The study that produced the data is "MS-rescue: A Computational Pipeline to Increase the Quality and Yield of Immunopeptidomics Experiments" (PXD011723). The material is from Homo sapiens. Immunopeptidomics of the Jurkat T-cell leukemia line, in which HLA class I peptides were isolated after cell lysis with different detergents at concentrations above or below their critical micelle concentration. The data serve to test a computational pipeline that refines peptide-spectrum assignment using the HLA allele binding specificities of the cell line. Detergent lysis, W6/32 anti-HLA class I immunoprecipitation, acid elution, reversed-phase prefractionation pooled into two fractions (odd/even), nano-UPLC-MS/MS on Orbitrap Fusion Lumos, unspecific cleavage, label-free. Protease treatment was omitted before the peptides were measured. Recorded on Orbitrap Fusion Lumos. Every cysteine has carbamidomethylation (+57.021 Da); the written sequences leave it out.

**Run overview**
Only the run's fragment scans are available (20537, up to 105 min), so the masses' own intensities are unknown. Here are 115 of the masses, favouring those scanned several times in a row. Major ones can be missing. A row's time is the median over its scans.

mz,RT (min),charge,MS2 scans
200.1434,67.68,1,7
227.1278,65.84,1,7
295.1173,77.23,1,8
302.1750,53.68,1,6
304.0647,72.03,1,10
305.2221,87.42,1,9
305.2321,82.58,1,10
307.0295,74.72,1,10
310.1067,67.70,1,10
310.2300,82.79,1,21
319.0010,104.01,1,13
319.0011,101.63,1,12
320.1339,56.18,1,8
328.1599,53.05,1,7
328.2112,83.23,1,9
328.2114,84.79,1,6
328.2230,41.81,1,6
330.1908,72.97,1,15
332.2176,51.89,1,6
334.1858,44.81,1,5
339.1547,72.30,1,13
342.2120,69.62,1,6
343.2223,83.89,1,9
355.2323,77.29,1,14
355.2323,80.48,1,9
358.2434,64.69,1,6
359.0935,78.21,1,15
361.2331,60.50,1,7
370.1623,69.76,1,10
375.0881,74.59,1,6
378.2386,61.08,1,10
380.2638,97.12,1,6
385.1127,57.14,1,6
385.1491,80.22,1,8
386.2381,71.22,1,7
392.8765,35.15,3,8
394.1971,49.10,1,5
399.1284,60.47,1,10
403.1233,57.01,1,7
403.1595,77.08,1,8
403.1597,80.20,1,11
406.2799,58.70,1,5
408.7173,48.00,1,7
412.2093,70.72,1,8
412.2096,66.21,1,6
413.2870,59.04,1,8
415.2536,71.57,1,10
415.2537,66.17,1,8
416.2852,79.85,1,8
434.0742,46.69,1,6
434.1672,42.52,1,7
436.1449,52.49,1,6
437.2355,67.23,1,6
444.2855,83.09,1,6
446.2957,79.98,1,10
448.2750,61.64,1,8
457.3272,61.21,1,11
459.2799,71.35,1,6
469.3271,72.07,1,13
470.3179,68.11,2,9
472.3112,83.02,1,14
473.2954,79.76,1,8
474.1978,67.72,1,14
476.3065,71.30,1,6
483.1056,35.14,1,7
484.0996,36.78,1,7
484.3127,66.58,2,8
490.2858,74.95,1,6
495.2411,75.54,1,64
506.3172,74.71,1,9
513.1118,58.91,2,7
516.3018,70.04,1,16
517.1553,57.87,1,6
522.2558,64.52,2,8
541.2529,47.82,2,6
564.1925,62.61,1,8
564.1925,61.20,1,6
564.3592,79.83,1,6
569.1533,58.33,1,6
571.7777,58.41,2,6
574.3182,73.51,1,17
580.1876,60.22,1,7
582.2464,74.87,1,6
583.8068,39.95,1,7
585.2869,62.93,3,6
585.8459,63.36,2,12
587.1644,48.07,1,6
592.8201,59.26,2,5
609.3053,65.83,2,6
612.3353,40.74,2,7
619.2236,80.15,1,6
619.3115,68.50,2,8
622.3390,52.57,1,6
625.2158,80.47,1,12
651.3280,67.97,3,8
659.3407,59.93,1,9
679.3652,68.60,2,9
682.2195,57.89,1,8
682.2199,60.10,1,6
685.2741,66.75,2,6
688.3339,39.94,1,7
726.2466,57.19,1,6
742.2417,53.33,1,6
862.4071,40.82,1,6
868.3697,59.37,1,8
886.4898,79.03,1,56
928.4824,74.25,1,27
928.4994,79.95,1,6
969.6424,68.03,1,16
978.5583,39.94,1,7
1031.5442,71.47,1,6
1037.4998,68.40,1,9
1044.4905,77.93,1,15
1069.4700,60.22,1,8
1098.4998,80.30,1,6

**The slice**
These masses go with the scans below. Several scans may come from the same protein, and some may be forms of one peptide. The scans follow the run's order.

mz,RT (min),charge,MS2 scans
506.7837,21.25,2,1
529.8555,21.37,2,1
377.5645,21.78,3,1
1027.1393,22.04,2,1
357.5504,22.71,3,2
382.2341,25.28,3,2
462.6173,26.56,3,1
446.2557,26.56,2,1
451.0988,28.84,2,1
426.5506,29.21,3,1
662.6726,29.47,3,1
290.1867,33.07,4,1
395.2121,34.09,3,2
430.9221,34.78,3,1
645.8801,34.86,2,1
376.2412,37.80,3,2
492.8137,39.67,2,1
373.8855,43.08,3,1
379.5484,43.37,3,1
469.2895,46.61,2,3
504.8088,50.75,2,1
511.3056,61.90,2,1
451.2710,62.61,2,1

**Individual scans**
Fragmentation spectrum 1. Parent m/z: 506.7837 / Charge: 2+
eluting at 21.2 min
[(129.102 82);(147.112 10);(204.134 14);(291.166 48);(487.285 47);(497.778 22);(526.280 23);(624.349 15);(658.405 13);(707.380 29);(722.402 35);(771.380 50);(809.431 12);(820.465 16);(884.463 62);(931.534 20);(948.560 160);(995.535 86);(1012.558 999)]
Annotation: 147.112 [y1]; 204.134 [y2]; 291.166 [y3]; 487.285 [y5]; 624.349 [y6]; 771.380 [y7]; 884.463 [y8]; 526.280 [b4]; 722.402 [b6]; 809.431 [b7]; 129.102 [y1-H2O]; 707.380 [y7-CH4SO]; 820.465 [y8-CH4SO]; 658.405 [b6-CH4SO]; 497.778 [parent-H2O²⁺]; 1012.558 [parent]
Best hit: KIM(+15.99)HPVSGK (99%)

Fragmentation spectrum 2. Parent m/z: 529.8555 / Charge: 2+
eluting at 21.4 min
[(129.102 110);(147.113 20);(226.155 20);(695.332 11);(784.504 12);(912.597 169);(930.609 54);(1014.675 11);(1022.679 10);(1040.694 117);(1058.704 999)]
Annotation: 147.113 [y1]; 784.504 [b7]; 912.597 [b8]; 129.102 [y1-H2O]; 1058.704 [parent]
Best hit: ALIRKTTKK (90%)

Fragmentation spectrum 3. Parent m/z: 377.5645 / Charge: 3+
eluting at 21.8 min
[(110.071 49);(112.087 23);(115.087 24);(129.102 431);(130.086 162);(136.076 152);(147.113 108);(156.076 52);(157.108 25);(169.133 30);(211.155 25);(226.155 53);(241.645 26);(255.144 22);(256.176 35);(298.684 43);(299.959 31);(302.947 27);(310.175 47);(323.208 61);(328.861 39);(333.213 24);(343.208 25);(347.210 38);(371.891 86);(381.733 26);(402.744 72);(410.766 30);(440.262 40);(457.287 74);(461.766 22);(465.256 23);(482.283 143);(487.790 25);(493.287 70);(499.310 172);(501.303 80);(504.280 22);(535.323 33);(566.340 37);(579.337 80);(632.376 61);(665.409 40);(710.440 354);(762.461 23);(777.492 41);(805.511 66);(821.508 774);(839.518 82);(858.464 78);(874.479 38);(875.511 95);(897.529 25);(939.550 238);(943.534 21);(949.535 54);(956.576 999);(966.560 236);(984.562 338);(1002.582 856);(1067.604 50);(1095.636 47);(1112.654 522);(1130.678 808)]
Annotation: 147.113 [y1]; 310.175 [y2]; 535.323 [y4]; 632.376 [y5]; 875.511 [y7]; 487.790 [y8²⁺]; 256.176 [b2]; 343.208 [b3]; 499.310 [b4]; 298.684 [b5²⁺]; 347.210 [b6²⁺]; 821.508 [b7]; 984.562 [b8]; 129.102 [y1-H2O]; 130.086 [y1-NH3]; 482.283 [b4-NH3]; 241.645 [b4-NH3²⁺]; 579.337 [b5-NH3]; 402.744 [b7-NH3²⁺]; 966.560 [b8-H2O]; 956.576 [a8]; 371.891 [parent-NH3³⁺]; 1130.678 [parent]; 226.155 [PK internal]; 323.208 [PPK internal]; 440.262 [VSRP internal]; 112.087 [immonium R-NH3]; 136.076 [immonium Y]
Best hit: RVSRPPKYK (99%)

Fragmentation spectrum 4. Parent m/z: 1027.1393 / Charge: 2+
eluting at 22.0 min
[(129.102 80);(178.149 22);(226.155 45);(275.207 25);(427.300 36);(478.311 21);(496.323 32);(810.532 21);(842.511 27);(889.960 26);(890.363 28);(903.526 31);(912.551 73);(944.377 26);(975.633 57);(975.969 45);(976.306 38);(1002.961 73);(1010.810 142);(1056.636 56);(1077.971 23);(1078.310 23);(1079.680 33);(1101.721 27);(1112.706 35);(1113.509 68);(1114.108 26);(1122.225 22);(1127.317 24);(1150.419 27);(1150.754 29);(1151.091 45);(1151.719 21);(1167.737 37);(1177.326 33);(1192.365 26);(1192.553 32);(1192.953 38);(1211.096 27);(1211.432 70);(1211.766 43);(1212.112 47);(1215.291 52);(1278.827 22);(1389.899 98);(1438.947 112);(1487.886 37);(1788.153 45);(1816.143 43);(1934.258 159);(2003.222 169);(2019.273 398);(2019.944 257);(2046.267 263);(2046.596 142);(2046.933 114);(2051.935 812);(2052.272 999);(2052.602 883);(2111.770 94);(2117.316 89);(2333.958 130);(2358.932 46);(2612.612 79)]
Annotation: none
Best hit: no reliable match

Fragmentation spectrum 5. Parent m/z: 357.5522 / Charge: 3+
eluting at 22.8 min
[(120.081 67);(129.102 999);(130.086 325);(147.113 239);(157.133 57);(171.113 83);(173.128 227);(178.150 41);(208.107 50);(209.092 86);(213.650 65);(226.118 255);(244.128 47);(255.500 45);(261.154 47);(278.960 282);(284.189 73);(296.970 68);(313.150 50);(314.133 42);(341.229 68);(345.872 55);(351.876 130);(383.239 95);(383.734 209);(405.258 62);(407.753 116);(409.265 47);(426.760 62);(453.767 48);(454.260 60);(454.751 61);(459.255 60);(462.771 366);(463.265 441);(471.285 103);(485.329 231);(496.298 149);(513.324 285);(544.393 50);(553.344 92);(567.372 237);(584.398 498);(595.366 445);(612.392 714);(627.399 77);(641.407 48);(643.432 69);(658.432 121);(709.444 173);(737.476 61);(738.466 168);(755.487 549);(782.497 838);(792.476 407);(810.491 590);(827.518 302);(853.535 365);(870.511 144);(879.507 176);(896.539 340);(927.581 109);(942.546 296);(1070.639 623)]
Annotation: 147.113 [y1]; 261.154 [y2]; 459.255 [y4]; 213.650 [b3²⁺]; 513.324 [b4]; 612.392 [b5]; 709.444 [b6]; 810.491 [b7]; 462.771 [b8²⁺]; 129.102 [y1-H2O]; 130.086 [y1-NH3]; 244.128 [y2-NH3]; 409.265 [b3-NH3]; 496.298 [b4-NH3]; 595.366 [b5-NH3]; 792.476 [b7-H2O]; 453.767 [b8-H2O²⁺]; 454.260 [b8-NH3²⁺]; 485.329 [a4]; 584.398 [a5]; 782.497 [a7]; 351.876 [parent-NH3³⁺]; 1070.639 [parent]; 313.150 [PTN internal]
Best hit: RLRSVPTNK (99%)
Probable second peptide in the scan: TVDPNKRLK/3 at m/z 357.55, with 544.393 [y4]; 658.432 [y5]; 755.487 [y6]; 870.511 [y7]

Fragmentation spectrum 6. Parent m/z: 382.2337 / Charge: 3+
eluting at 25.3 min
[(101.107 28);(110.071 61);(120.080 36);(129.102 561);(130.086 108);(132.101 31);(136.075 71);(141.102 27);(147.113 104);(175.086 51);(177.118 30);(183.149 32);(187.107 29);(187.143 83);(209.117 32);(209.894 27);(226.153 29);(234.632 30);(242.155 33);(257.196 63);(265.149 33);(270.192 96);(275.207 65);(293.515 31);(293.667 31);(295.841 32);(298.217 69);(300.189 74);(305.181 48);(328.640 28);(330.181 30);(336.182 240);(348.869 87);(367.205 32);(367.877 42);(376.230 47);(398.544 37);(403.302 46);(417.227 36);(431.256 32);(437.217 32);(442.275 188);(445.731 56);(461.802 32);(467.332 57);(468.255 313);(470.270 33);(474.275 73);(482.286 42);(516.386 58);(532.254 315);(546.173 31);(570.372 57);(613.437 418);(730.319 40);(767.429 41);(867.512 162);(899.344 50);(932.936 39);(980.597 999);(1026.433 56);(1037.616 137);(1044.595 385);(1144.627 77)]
Annotation: 147.113 [y1]; 275.207 [y2]; 403.302 [y3]; 516.386 [y4]; 613.437 [y5]; 270.192 [b2]; 417.227 [b3]; 209.117 [b3²⁺]; 532.254 [b4]; 129.102 [y1-H2O]; 130.086 [y1-NH3]; 257.196 [y2-H2O]; 468.255 [b4-CH4SO]; 376.230 [parent-H2O³⁺]; 467.332 [PLKK internal]; 101.107 [immonium K]
Best hit: RLM(+15.99)DPLKKK (99%)

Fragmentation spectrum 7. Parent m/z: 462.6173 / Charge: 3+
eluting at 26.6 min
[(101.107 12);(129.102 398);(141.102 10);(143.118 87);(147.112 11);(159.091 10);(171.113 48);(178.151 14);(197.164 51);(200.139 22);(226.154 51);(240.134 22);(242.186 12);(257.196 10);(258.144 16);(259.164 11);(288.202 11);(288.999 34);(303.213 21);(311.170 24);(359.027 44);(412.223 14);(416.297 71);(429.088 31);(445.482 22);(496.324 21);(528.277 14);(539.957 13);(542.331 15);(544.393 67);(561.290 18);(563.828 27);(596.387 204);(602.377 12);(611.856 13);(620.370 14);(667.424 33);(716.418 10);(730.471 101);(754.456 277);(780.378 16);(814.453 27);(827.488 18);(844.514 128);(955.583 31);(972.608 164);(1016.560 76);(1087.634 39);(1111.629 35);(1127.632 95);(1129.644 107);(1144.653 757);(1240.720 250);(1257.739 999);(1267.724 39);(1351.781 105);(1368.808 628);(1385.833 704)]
Annotation: 147.112 [y1]; 303.213 [y2]; 416.297 [y3]; 544.393 [y4]; 730.471 [y5]; 844.514 [y6]; 972.608 [y7]; 1087.634 [y8]; 1144.653 [y9]; 1257.739 [y10]; 242.186 [b2]; 542.331 [b5]; 620.370 [b10²⁺]; 129.102 [y1-H2O]; 200.139 [y3-NH3²⁺]; 827.488 [y6-NH3]; 955.583 [y7-NH3]; 1127.632 [y9-NH3]; 563.828 [y9-H2O²⁺]; 1240.720 [y10-NH3]; 141.102 [b3-H2O²⁺]; 611.856 [b10-NH3²⁺]; 101.107 [a1]; 1385.833 [parent]; 143.118 [IG-CO internal]; 171.113 [IG internal]; 159.091 [immonium W]
Best hit: KIGDKNWKIRK (99%)

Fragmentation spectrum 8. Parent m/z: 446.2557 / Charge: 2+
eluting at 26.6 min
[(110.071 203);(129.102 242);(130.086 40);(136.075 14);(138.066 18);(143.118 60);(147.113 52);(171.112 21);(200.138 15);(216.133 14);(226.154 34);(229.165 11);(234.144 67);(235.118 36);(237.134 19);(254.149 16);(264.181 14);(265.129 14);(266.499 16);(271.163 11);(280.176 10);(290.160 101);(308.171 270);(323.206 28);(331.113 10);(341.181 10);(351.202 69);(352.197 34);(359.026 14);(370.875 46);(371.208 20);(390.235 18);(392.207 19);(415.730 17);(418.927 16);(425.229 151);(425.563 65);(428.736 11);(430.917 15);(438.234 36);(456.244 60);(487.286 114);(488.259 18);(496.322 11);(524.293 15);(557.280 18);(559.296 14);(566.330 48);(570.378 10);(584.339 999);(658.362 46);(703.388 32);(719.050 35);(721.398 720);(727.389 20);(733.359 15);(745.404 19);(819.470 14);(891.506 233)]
Annotation: 147.113 [y1]; 234.144 [y2]; 390.235 [y4]; 487.286 [y5]; 584.339 [y6]; 721.398 [y7]; 171.112 [b2]; 308.171 [b3]; 559.296 [b6]; 658.362 [b7]; 745.404 [b8]; 129.102 [y1-H2O]; 130.086 [y1-NH3]; 216.133 [y2-H2O]; 566.330 [y6-H2O]; 703.388 [y7-H2O]; 352.197 [y7-H2O²⁺]; 290.160 [b3-H2O]; 727.389 [b8-H2O]; 143.118 [a2]; 280.176 [a3]; 891.506 [parent]; 235.118 [HP internal]; 237.134 [VH internal]; 254.149 [PGV internal]; 341.181 [PGVS internal]; 351.202 [PPGV internal]; 438.234 [PPGVS internal]; 110.071 [immonium H]
Best hit: AVHPPGVSK (99%)

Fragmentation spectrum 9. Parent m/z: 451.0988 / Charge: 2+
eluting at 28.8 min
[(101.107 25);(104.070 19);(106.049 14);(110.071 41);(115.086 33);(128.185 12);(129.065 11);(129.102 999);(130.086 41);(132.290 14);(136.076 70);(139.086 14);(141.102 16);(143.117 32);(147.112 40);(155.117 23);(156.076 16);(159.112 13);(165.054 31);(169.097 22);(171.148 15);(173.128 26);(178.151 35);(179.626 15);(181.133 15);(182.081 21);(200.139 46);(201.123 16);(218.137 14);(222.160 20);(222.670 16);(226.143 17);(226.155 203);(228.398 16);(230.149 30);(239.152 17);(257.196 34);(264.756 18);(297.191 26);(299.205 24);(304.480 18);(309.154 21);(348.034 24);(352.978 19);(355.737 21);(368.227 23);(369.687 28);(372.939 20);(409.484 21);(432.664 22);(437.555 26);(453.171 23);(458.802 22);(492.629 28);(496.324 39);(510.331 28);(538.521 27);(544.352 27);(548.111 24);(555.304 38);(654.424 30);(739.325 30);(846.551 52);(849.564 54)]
Annotation: none
Best hit: none found

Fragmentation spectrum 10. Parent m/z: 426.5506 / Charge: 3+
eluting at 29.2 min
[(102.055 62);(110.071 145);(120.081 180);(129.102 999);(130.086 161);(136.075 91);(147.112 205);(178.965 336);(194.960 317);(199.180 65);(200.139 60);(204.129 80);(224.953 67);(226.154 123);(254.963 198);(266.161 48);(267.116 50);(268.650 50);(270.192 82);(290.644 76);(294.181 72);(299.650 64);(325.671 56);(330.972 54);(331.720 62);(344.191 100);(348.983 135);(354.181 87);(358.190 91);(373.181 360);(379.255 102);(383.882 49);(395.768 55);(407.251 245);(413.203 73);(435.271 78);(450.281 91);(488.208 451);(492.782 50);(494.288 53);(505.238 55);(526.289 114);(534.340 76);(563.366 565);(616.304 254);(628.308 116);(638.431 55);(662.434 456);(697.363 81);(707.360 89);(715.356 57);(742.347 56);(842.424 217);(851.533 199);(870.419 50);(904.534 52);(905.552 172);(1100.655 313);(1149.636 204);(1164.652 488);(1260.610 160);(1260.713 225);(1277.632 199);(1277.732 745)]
Annotation: 147.112 [y1]; 294.181 [y2]; 628.308 [y5]; 742.347 [y6]; 270.192 [b2]; 407.251 [b3]; 204.129 [b3²⁺]; 268.650 [b4²⁺]; 325.671 [b5²⁺]; 707.360 [b6]; 354.181 [b6²⁺]; 870.419 [b7]; 129.102 [y1-H2O]; 130.086 [y1-NH3]; 379.255 [a3]; 842.424 [a7]; 1277.632 [parent]; 102.055 [immonium E]; 110.071 [immonium H]; 120.081 [immonium F]; 136.075 [immonium Y]
Best hit: RIHENGYNFK (99%)
Probable second peptide in the scan: RTDDKVIRFK/3 at m/z 426.58, with 373.181 [b3]; 450.281 [y3]; 488.208 [b4]; 563.366 [y4]; 616.304 [b5]; 662.434 [y5]; 905.552 [y7]

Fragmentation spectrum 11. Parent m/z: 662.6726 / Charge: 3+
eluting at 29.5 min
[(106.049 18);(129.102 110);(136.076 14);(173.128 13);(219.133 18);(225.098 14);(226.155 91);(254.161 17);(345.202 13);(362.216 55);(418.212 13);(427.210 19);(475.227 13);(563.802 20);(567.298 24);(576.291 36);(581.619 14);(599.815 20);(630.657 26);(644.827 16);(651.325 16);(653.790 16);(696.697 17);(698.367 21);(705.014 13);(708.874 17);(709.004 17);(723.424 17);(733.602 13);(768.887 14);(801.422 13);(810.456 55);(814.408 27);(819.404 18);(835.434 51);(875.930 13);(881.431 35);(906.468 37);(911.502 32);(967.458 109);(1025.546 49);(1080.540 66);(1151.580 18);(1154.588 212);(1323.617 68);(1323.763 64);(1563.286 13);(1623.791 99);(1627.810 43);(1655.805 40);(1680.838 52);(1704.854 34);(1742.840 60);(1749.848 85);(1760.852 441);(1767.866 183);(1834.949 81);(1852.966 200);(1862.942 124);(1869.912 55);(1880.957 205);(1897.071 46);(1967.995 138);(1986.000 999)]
Annotation: 106.049 [y1]; 219.133 [y2]; 698.367 [y6]; 835.434 [y7]; 418.212 [y7²⁺]; 906.468 [y8]; 567.298 [y10²⁺]; 768.887 [y14²⁺]; 1623.791 [y15]; 1760.852 [y16]; 226.155 [b2]; 427.210 [b8²⁺]; 967.458 [b9]; 1080.540 [b10]; 1151.580 [b11]; 576.291 [b11²⁺]; 644.827 [b12²⁺]; 708.874 [b13²⁺]; 1680.838 [b15]; 1767.866 [b16]; 1880.957 [b17]; 1742.840 [y16-H2O]; 345.202 [b3-H2O]; 475.227 [b9-H2O²⁺]; 1749.848 [b16-H2O]; 875.930 [b16-NH3²⁺]; 1862.942 [b17-H2O]; 1852.966 [a17]; 1986.000 [parent]; 225.098 [HS internal]; 136.076 [immonium Y]
Best hit: PKHSSQTSNLAHKTYSLS (99%)

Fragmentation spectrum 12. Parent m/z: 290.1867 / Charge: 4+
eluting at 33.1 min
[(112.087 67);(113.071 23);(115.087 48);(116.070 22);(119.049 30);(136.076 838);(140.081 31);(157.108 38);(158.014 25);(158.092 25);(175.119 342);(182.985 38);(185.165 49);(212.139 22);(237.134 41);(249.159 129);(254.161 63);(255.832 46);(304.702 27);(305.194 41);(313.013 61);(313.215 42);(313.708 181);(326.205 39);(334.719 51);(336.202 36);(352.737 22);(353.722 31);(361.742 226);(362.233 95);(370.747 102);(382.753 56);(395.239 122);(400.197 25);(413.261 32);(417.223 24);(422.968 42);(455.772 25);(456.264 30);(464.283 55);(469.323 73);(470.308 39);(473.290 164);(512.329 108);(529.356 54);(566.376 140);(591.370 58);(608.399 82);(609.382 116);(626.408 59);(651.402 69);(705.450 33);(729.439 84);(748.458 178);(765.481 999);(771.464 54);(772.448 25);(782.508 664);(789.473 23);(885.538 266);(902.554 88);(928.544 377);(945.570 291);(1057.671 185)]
Annotation: none
Best hit: no confident match

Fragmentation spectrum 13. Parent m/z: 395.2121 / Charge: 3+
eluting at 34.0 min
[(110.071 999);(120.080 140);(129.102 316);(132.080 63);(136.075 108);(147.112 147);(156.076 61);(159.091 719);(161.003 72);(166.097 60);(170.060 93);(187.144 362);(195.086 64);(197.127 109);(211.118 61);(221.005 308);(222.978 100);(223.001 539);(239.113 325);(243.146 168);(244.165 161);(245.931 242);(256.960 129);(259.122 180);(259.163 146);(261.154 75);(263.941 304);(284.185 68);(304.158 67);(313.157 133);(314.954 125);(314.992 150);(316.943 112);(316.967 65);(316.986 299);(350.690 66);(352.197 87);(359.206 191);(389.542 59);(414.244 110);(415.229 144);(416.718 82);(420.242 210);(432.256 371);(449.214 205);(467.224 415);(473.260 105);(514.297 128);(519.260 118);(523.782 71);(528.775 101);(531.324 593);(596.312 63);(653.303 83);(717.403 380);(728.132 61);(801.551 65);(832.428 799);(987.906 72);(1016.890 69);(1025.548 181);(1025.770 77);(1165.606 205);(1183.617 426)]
Annotation: 147.112 [y1]; 432.256 [y3]; 531.324 [y4]; 717.403 [y5]; 359.206 [y5²⁺]; 832.428 [y6]; 416.718 [y6²⁺]; 473.260 [y7²⁺]; 523.782 [y8²⁺]; 239.113 [b2]; 352.197 [b3]; 467.224 [b4]; 653.303 [b5]; 519.260 [b8²⁺]; 129.102 [y1-H2O]; 414.244 [y3-H2O]; 415.229 [y3-NH3]; 514.297 [y4-NH3]; 350.690 [y5-NH3²⁺]; 449.214 [b4-H2O]; 211.118 [a2]; 1183.617 [parent]; 110.071 [immonium H]; 159.091 [immonium W]
Best hit: HTIDWVREK (99%)

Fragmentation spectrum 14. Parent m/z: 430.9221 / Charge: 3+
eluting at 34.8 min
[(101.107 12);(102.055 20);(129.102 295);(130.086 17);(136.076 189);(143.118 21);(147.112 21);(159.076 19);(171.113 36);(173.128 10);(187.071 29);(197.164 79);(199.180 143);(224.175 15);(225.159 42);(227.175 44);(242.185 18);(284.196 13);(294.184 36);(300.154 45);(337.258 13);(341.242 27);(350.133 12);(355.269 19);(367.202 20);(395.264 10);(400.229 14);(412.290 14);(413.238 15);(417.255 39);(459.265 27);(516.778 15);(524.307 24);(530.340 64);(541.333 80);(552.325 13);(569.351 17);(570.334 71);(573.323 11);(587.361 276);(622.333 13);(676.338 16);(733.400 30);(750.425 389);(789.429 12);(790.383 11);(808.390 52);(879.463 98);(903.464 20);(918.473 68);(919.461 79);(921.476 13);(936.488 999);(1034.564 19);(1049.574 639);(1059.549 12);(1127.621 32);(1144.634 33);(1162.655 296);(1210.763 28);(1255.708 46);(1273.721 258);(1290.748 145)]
Annotation: 147.112 [y1]; 417.255 [y3]; 530.340 [y4]; 587.361 [y5]; 294.184 [y5²⁺]; 750.425 [y6]; 879.463 [y7]; 936.488 [y8]; 1049.574 [y9]; 1162.655 [y10]; 242.185 [b2]; 355.269 [b3]; 412.290 [b4]; 541.333 [b5]; 1144.634 [b10]; 129.102 [y1-H2O]; 130.086 [y1-NH3]; 400.229 [y3-NH3]; 570.334 [y5-NH3]; 733.400 [y6-NH3]; 367.202 [y6-NH3²⁺]; 918.473 [y8-H2O]; 919.461 [y8-NH3]; 516.778 [y9-NH3²⁺]; 573.323 [y10-NH3²⁺]; 224.175 [b2-H2O]; 225.159 [b2-NH3]; 337.258 [b3-H2O]; 395.264 [b4-NH3]; 524.307 [b5-NH3]; 1127.621 [b10-NH3]; 101.107 [a1]; 1290.748 [parent]; 143.118 [IG-CO internal]; 159.076 [GE-CO internal]; 171.113 [IG internal]; 187.071 [GE internal]; 199.180 [LI-CO internal]; 227.175 [LI internal]; 284.196 [LIG internal]; 300.154 [IGE internal]; 350.133 [GEY internal]; 413.238 [LIGE internal]; 102.055 [immonium E]; 136.076 [immonium Y]
Best hit: KLIGEYGLRNK (99%)

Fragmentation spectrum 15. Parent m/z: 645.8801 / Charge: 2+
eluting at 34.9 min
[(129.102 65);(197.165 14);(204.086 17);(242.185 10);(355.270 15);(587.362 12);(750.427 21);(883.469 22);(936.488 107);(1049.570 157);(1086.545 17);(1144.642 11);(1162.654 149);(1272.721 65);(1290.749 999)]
Same neutral mass as scan 14, at another charge and at about the same time. Shared peaks include that scan's b2, b3, b10, y5, y6, y8, y9 and y10.
Annotation: 587.362 [y5]; 750.427 [y6]; 936.488 [y8]; 1049.570 [y9]; 1162.654 [y10]; 242.185 [b2]; 355.270 [b3]; 1144.642 [b10]; 129.102 [y1-H2O]; 1290.749 [parent]
Best hit: KLIGEYGLRNK (99%)

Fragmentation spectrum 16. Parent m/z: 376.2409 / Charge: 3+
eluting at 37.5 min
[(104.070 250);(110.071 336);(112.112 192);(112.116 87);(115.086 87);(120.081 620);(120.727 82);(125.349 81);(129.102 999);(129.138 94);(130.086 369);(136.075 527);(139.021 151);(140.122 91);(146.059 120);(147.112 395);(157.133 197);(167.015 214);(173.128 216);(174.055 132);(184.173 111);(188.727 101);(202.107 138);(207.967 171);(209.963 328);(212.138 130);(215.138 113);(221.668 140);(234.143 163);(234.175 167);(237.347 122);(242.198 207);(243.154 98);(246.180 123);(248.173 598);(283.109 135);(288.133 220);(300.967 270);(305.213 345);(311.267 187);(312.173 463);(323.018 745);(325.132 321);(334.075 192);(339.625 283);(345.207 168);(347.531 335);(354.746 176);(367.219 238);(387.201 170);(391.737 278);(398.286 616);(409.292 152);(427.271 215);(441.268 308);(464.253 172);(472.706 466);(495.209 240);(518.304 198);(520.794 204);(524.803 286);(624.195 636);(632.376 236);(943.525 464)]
Annotation: none
Best hit: none found

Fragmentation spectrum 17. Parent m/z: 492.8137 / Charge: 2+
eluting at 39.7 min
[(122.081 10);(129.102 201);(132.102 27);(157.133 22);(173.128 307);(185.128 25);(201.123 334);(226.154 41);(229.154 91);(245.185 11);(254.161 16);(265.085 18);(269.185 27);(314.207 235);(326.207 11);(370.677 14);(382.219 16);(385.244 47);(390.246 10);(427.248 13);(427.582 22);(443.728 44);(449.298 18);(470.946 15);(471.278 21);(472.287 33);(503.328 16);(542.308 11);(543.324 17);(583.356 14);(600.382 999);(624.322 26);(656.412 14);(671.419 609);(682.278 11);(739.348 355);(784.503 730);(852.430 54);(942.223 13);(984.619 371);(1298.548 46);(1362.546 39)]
Annotation: 390.246 [y3]; 503.328 [y4]; 600.382 [y5]; 671.419 [y6]; 784.503 [y7]; 449.298 [y8²⁺]; 201.123 [b2]; 314.207 [b3]; 385.244 [b4]; 129.102 [y1-H2O]; 583.356 [y5-NH3]; 173.128 [a2]; 984.619 [parent]; 157.133 [LA-CO internal]; 185.128 [LA internal]
Best hit: SLLAPIRSK (99%)
Probable second peptide in the scan: RPQGGQDIL/2 at m/z 492.27, with 132.102 [y1]; 245.185 [y2]; 254.161 [b2]; 382.219 [b3]; 624.322 [b6]; 739.348 [b7]; 852.430 [b8]

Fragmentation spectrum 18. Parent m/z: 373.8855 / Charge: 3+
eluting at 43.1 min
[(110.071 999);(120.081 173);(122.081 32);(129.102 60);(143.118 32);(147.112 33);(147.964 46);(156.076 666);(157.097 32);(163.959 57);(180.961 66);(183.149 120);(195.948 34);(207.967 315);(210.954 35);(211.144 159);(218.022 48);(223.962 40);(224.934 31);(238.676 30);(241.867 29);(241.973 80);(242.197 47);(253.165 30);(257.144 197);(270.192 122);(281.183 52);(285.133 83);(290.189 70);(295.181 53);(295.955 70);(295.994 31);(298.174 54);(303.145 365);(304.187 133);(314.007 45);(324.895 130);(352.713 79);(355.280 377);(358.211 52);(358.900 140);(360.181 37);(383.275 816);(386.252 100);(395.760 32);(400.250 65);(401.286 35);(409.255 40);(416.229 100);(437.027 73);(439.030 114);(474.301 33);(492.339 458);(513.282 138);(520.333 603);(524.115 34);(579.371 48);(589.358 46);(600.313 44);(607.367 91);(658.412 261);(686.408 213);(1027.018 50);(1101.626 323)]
Annotation: 156.076 [y1]; 303.145 [y2]; 416.229 [y3]; 513.282 [y4]; 257.144 [y4²⁺]; 600.313 [y5]; 270.192 [b2]; 383.275 [b3]; 520.333 [b4]; 607.367 [b5]; 304.187 [b5²⁺]; 352.713 [b6²⁺]; 409.255 [b7²⁺]; 285.133 [y2-H2O]; 360.181 [y6-H2O²⁺]; 253.165 [b2-NH3]; 589.358 [b5-H2O]; 295.181 [b5-H2O²⁺]; 686.408 [b6-H2O]; 400.250 [b7-H2O²⁺]; 242.197 [a2]; 355.280 [a3]; 492.339 [a4]; 579.371 [a5]; 183.149 [PL-CO internal]; 211.144 [PL internal]; 298.174 [SPL internal]; 358.211 [PLF internal]; 110.071 [immonium H]; 120.081 [immonium F]
Best hit: RLLHSPLFH (99%)

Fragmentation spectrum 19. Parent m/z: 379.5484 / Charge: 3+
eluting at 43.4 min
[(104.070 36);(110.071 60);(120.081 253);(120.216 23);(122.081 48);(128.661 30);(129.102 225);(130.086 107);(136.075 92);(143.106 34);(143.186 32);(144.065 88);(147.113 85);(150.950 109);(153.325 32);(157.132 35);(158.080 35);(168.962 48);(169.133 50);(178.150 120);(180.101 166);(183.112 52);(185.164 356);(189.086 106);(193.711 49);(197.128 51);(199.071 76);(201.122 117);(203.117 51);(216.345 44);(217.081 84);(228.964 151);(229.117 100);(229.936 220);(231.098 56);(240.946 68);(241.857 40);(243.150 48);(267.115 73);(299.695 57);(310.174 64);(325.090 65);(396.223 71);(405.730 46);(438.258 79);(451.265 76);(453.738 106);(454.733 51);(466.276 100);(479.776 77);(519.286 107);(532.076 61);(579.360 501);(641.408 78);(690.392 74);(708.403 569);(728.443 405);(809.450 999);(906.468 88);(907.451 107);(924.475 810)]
Annotation: 147.113 [y1]; 310.174 [y2]; 466.276 [y3]; 579.360 [y4]; 708.403 [y5]; 809.450 [y6]; 924.475 [y7]; 519.286 [y8²⁺]; 129.102 [y1-H2O]; 130.086 [y1-NH3]; 690.392 [y5-H2O]; 396.223 [y6-H2O²⁺]; 906.468 [y7-H2O]; 907.451 [y7-NH3]; 453.738 [y7-H2O²⁺]; 185.164 [a2]; 189.086 [DT-CO internal]; 199.071 [DT-H2O internal]; 201.122 [LD-CO internal]; 217.081 [DT internal]; 229.117 [LD internal]; 231.098 [TE internal]; 136.075 [immonium Y]
Best hit: VLDTELRYK (99%)

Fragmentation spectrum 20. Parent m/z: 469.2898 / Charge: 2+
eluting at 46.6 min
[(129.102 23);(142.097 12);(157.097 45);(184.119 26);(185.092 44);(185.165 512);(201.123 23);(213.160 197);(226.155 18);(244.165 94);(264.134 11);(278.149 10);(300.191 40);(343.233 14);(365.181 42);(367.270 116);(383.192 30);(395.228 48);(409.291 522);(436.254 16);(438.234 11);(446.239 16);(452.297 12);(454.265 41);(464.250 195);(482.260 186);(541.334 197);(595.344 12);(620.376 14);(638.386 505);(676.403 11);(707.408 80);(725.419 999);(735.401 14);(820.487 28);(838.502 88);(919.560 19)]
Annotation: 244.165 [y2]; 343.233 [y3]; 541.334 [y5]; 638.386 [y6]; 725.419 [y7]; 838.502 [y8]; 213.160 [b2]; 300.191 [b3]; 595.344 [b6]; 129.102 [y1-H2O]; 226.155 [y2-H2O]; 620.376 [y6-H2O]; 707.408 [y7-H2O]; 820.487 [y8-H2O]; 676.403 [b7-H2O]; 185.165 [a2]; 157.097 [SP-CO internal]; 185.092 [SP internal]; 201.123 [IS internal]; 383.192 [SPPT internal]; 395.228 [ISPP internal]
Best hit: VISPPTVPK (99%)

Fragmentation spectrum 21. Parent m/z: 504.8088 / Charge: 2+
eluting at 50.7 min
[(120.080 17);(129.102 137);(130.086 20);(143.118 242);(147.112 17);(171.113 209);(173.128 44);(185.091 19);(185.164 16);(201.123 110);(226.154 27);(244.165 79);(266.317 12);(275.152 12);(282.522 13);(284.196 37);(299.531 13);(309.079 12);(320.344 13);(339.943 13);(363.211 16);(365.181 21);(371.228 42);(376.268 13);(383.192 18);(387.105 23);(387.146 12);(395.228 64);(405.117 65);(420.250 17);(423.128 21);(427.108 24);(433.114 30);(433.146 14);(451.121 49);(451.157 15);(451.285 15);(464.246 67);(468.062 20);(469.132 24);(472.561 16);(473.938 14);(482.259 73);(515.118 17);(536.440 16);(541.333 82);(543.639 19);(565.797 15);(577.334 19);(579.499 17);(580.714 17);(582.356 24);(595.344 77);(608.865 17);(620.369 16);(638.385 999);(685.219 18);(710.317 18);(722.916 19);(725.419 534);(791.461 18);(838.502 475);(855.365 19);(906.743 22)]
Compared with scan 20, this peptide measures about 71.04 Da heavier. Shared peaks include that scan's y2, y5, y6, y7 and y8. Moved by the same mass: that scan's b2 to 284.196 (b3 here), b3 to 371.228 (b4 here).
Annotation: 147.112 [y1]; 244.165 [y2]; 541.333 [y5]; 638.385 [y6]; 725.419 [y7]; 363.211 [y7²⁺]; 838.502 [y8]; 171.113 [b2]; 284.196 [b3]; 371.228 [b4]; 129.102 [y1-H2O]; 130.086 [y1-NH3]; 226.154 [y2-H2O]; 620.369 [y6-H2O]; 143.118 [a2]; 173.128 [IS-CO internal]; 185.091 [SP internal]; 201.123 [IS internal]; 383.192 [SPPT internal]; 395.228 [ISPP internal]
Best hit: AVISPPTVPK (99%)

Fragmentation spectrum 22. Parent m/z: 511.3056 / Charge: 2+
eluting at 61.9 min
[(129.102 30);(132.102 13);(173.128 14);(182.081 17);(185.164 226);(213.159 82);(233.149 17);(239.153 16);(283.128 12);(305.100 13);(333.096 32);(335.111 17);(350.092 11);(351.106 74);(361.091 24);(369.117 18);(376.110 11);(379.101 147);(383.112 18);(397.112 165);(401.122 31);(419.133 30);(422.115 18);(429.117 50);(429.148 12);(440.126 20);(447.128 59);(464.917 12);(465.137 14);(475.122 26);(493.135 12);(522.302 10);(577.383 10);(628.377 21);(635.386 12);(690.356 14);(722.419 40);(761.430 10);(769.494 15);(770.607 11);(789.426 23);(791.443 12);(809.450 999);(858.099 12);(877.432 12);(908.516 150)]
Annotation: 182.081 [y1]; 522.302 [y4]; 635.386 [y5]; 722.419 [y6]; 809.450 [y7]; 908.516 [y8]; 213.159 [b2]; 769.494 [b7]; 791.443 [y7-H2O]; 185.164 [a2]
Best hit: IVSSLRLAY (99%)

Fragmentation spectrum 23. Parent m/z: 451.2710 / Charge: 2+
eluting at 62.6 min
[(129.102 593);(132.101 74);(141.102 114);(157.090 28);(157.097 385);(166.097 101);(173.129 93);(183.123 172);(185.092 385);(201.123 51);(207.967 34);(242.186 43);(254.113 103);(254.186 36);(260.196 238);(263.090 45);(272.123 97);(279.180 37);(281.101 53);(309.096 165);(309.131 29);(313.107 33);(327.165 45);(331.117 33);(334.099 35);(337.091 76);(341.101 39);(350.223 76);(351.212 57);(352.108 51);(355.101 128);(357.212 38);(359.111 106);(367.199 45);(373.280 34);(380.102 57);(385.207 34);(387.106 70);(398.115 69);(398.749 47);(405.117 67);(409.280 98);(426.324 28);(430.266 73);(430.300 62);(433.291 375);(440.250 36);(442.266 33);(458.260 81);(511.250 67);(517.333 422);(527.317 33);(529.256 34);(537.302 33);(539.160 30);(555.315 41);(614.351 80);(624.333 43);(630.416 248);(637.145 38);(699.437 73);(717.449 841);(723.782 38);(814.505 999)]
Annotation: 132.101 [y1]; 260.196 [y2]; 373.280 [y3]; 430.300 [y4]; 517.333 [y5]; 630.416 [y6]; 717.449 [y7]; 814.505 [y8]; 185.092 [b2]; 272.123 [b3]; 385.207 [b4]; 529.256 [b6]; 242.186 [y2-H2O]; 699.437 [y7-H2O]; 350.223 [y7-H2O²⁺]; 398.749 [y8-H2O²⁺]; 254.113 [b3-H2O]; 367.199 [b4-H2O]; 511.250 [b6-H2O]; 624.333 [b7-H2O]; 157.097 [a2]; 357.212 [a4]; 442.266 [parent-H2O²⁺]; 173.129 [SL-CO internal]; 201.123 [SL internal]; 555.315 [PSLSGL internal]
Best hit: SPSLSGLKL (99%)

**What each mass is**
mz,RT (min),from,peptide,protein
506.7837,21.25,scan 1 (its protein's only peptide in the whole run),KIM(+15.99)HPVSGK,NUDT9 (rests on one peptide)
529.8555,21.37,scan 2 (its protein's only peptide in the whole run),ALIRKTTKK,TAF12 (rests on one peptide)
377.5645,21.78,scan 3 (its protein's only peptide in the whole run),RVSRPPKYK,ZNF839 (rests on one peptide)
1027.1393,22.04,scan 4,unknown,-
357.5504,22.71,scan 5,RLRSVPTNK,ARFGAP3
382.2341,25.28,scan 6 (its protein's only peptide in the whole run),RLM(+15.99)DPLKKK,TTLL11 (rests on one peptide)
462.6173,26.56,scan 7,KIGDKNWKIRK,CKAP5
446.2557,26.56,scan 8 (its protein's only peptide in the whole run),AVHPPGVSK,SLC19A1 (rests on one peptide)
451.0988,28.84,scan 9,unknown,-
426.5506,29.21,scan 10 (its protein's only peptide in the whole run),RIHENGYNFK,NEK7 (or a close relative) (rests on one peptide)
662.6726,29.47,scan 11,PKHSSQTSNLAHKTYSLS,CCNT1
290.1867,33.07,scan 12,unknown,-
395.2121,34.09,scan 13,HTIDWVREK,CLCN3
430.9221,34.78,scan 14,KLIGEYGLRNK,RPS9
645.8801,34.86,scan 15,KLIGEYGLRNK,RPS9
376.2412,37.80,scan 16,unknown,-
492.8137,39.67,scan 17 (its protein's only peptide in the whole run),SLLAPIRSK,INPP5E (rests on one peptide)
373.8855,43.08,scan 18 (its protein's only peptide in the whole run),RLLHSPLFH,RFNG (rests on one peptide)
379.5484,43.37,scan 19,VLDTELRYK,SON
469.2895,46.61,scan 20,VISPPTVPK,POLR1B
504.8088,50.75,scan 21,AVISPPTVPK,POLR1B
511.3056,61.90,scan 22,IVSSLRLAY,ARFGAP3
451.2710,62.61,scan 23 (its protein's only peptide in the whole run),SPSLSGLKL,PRIM2 (rests on one peptide)

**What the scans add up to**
- Scans 5 and 22: 2 peptides of ADP-ribosylation factor GTPase-activating protein 3 (ARFGAP3, Q9NP61). These scans cover residues 15-23 and 271-279 of its 516 residues.
- Scans 20 and 21: 2 peptides of DNA-directed RNA polymerase I subunit RPA2 (POLR1B, Q9H9Y6). These scans cover residues 80-89 of its 1135 residues.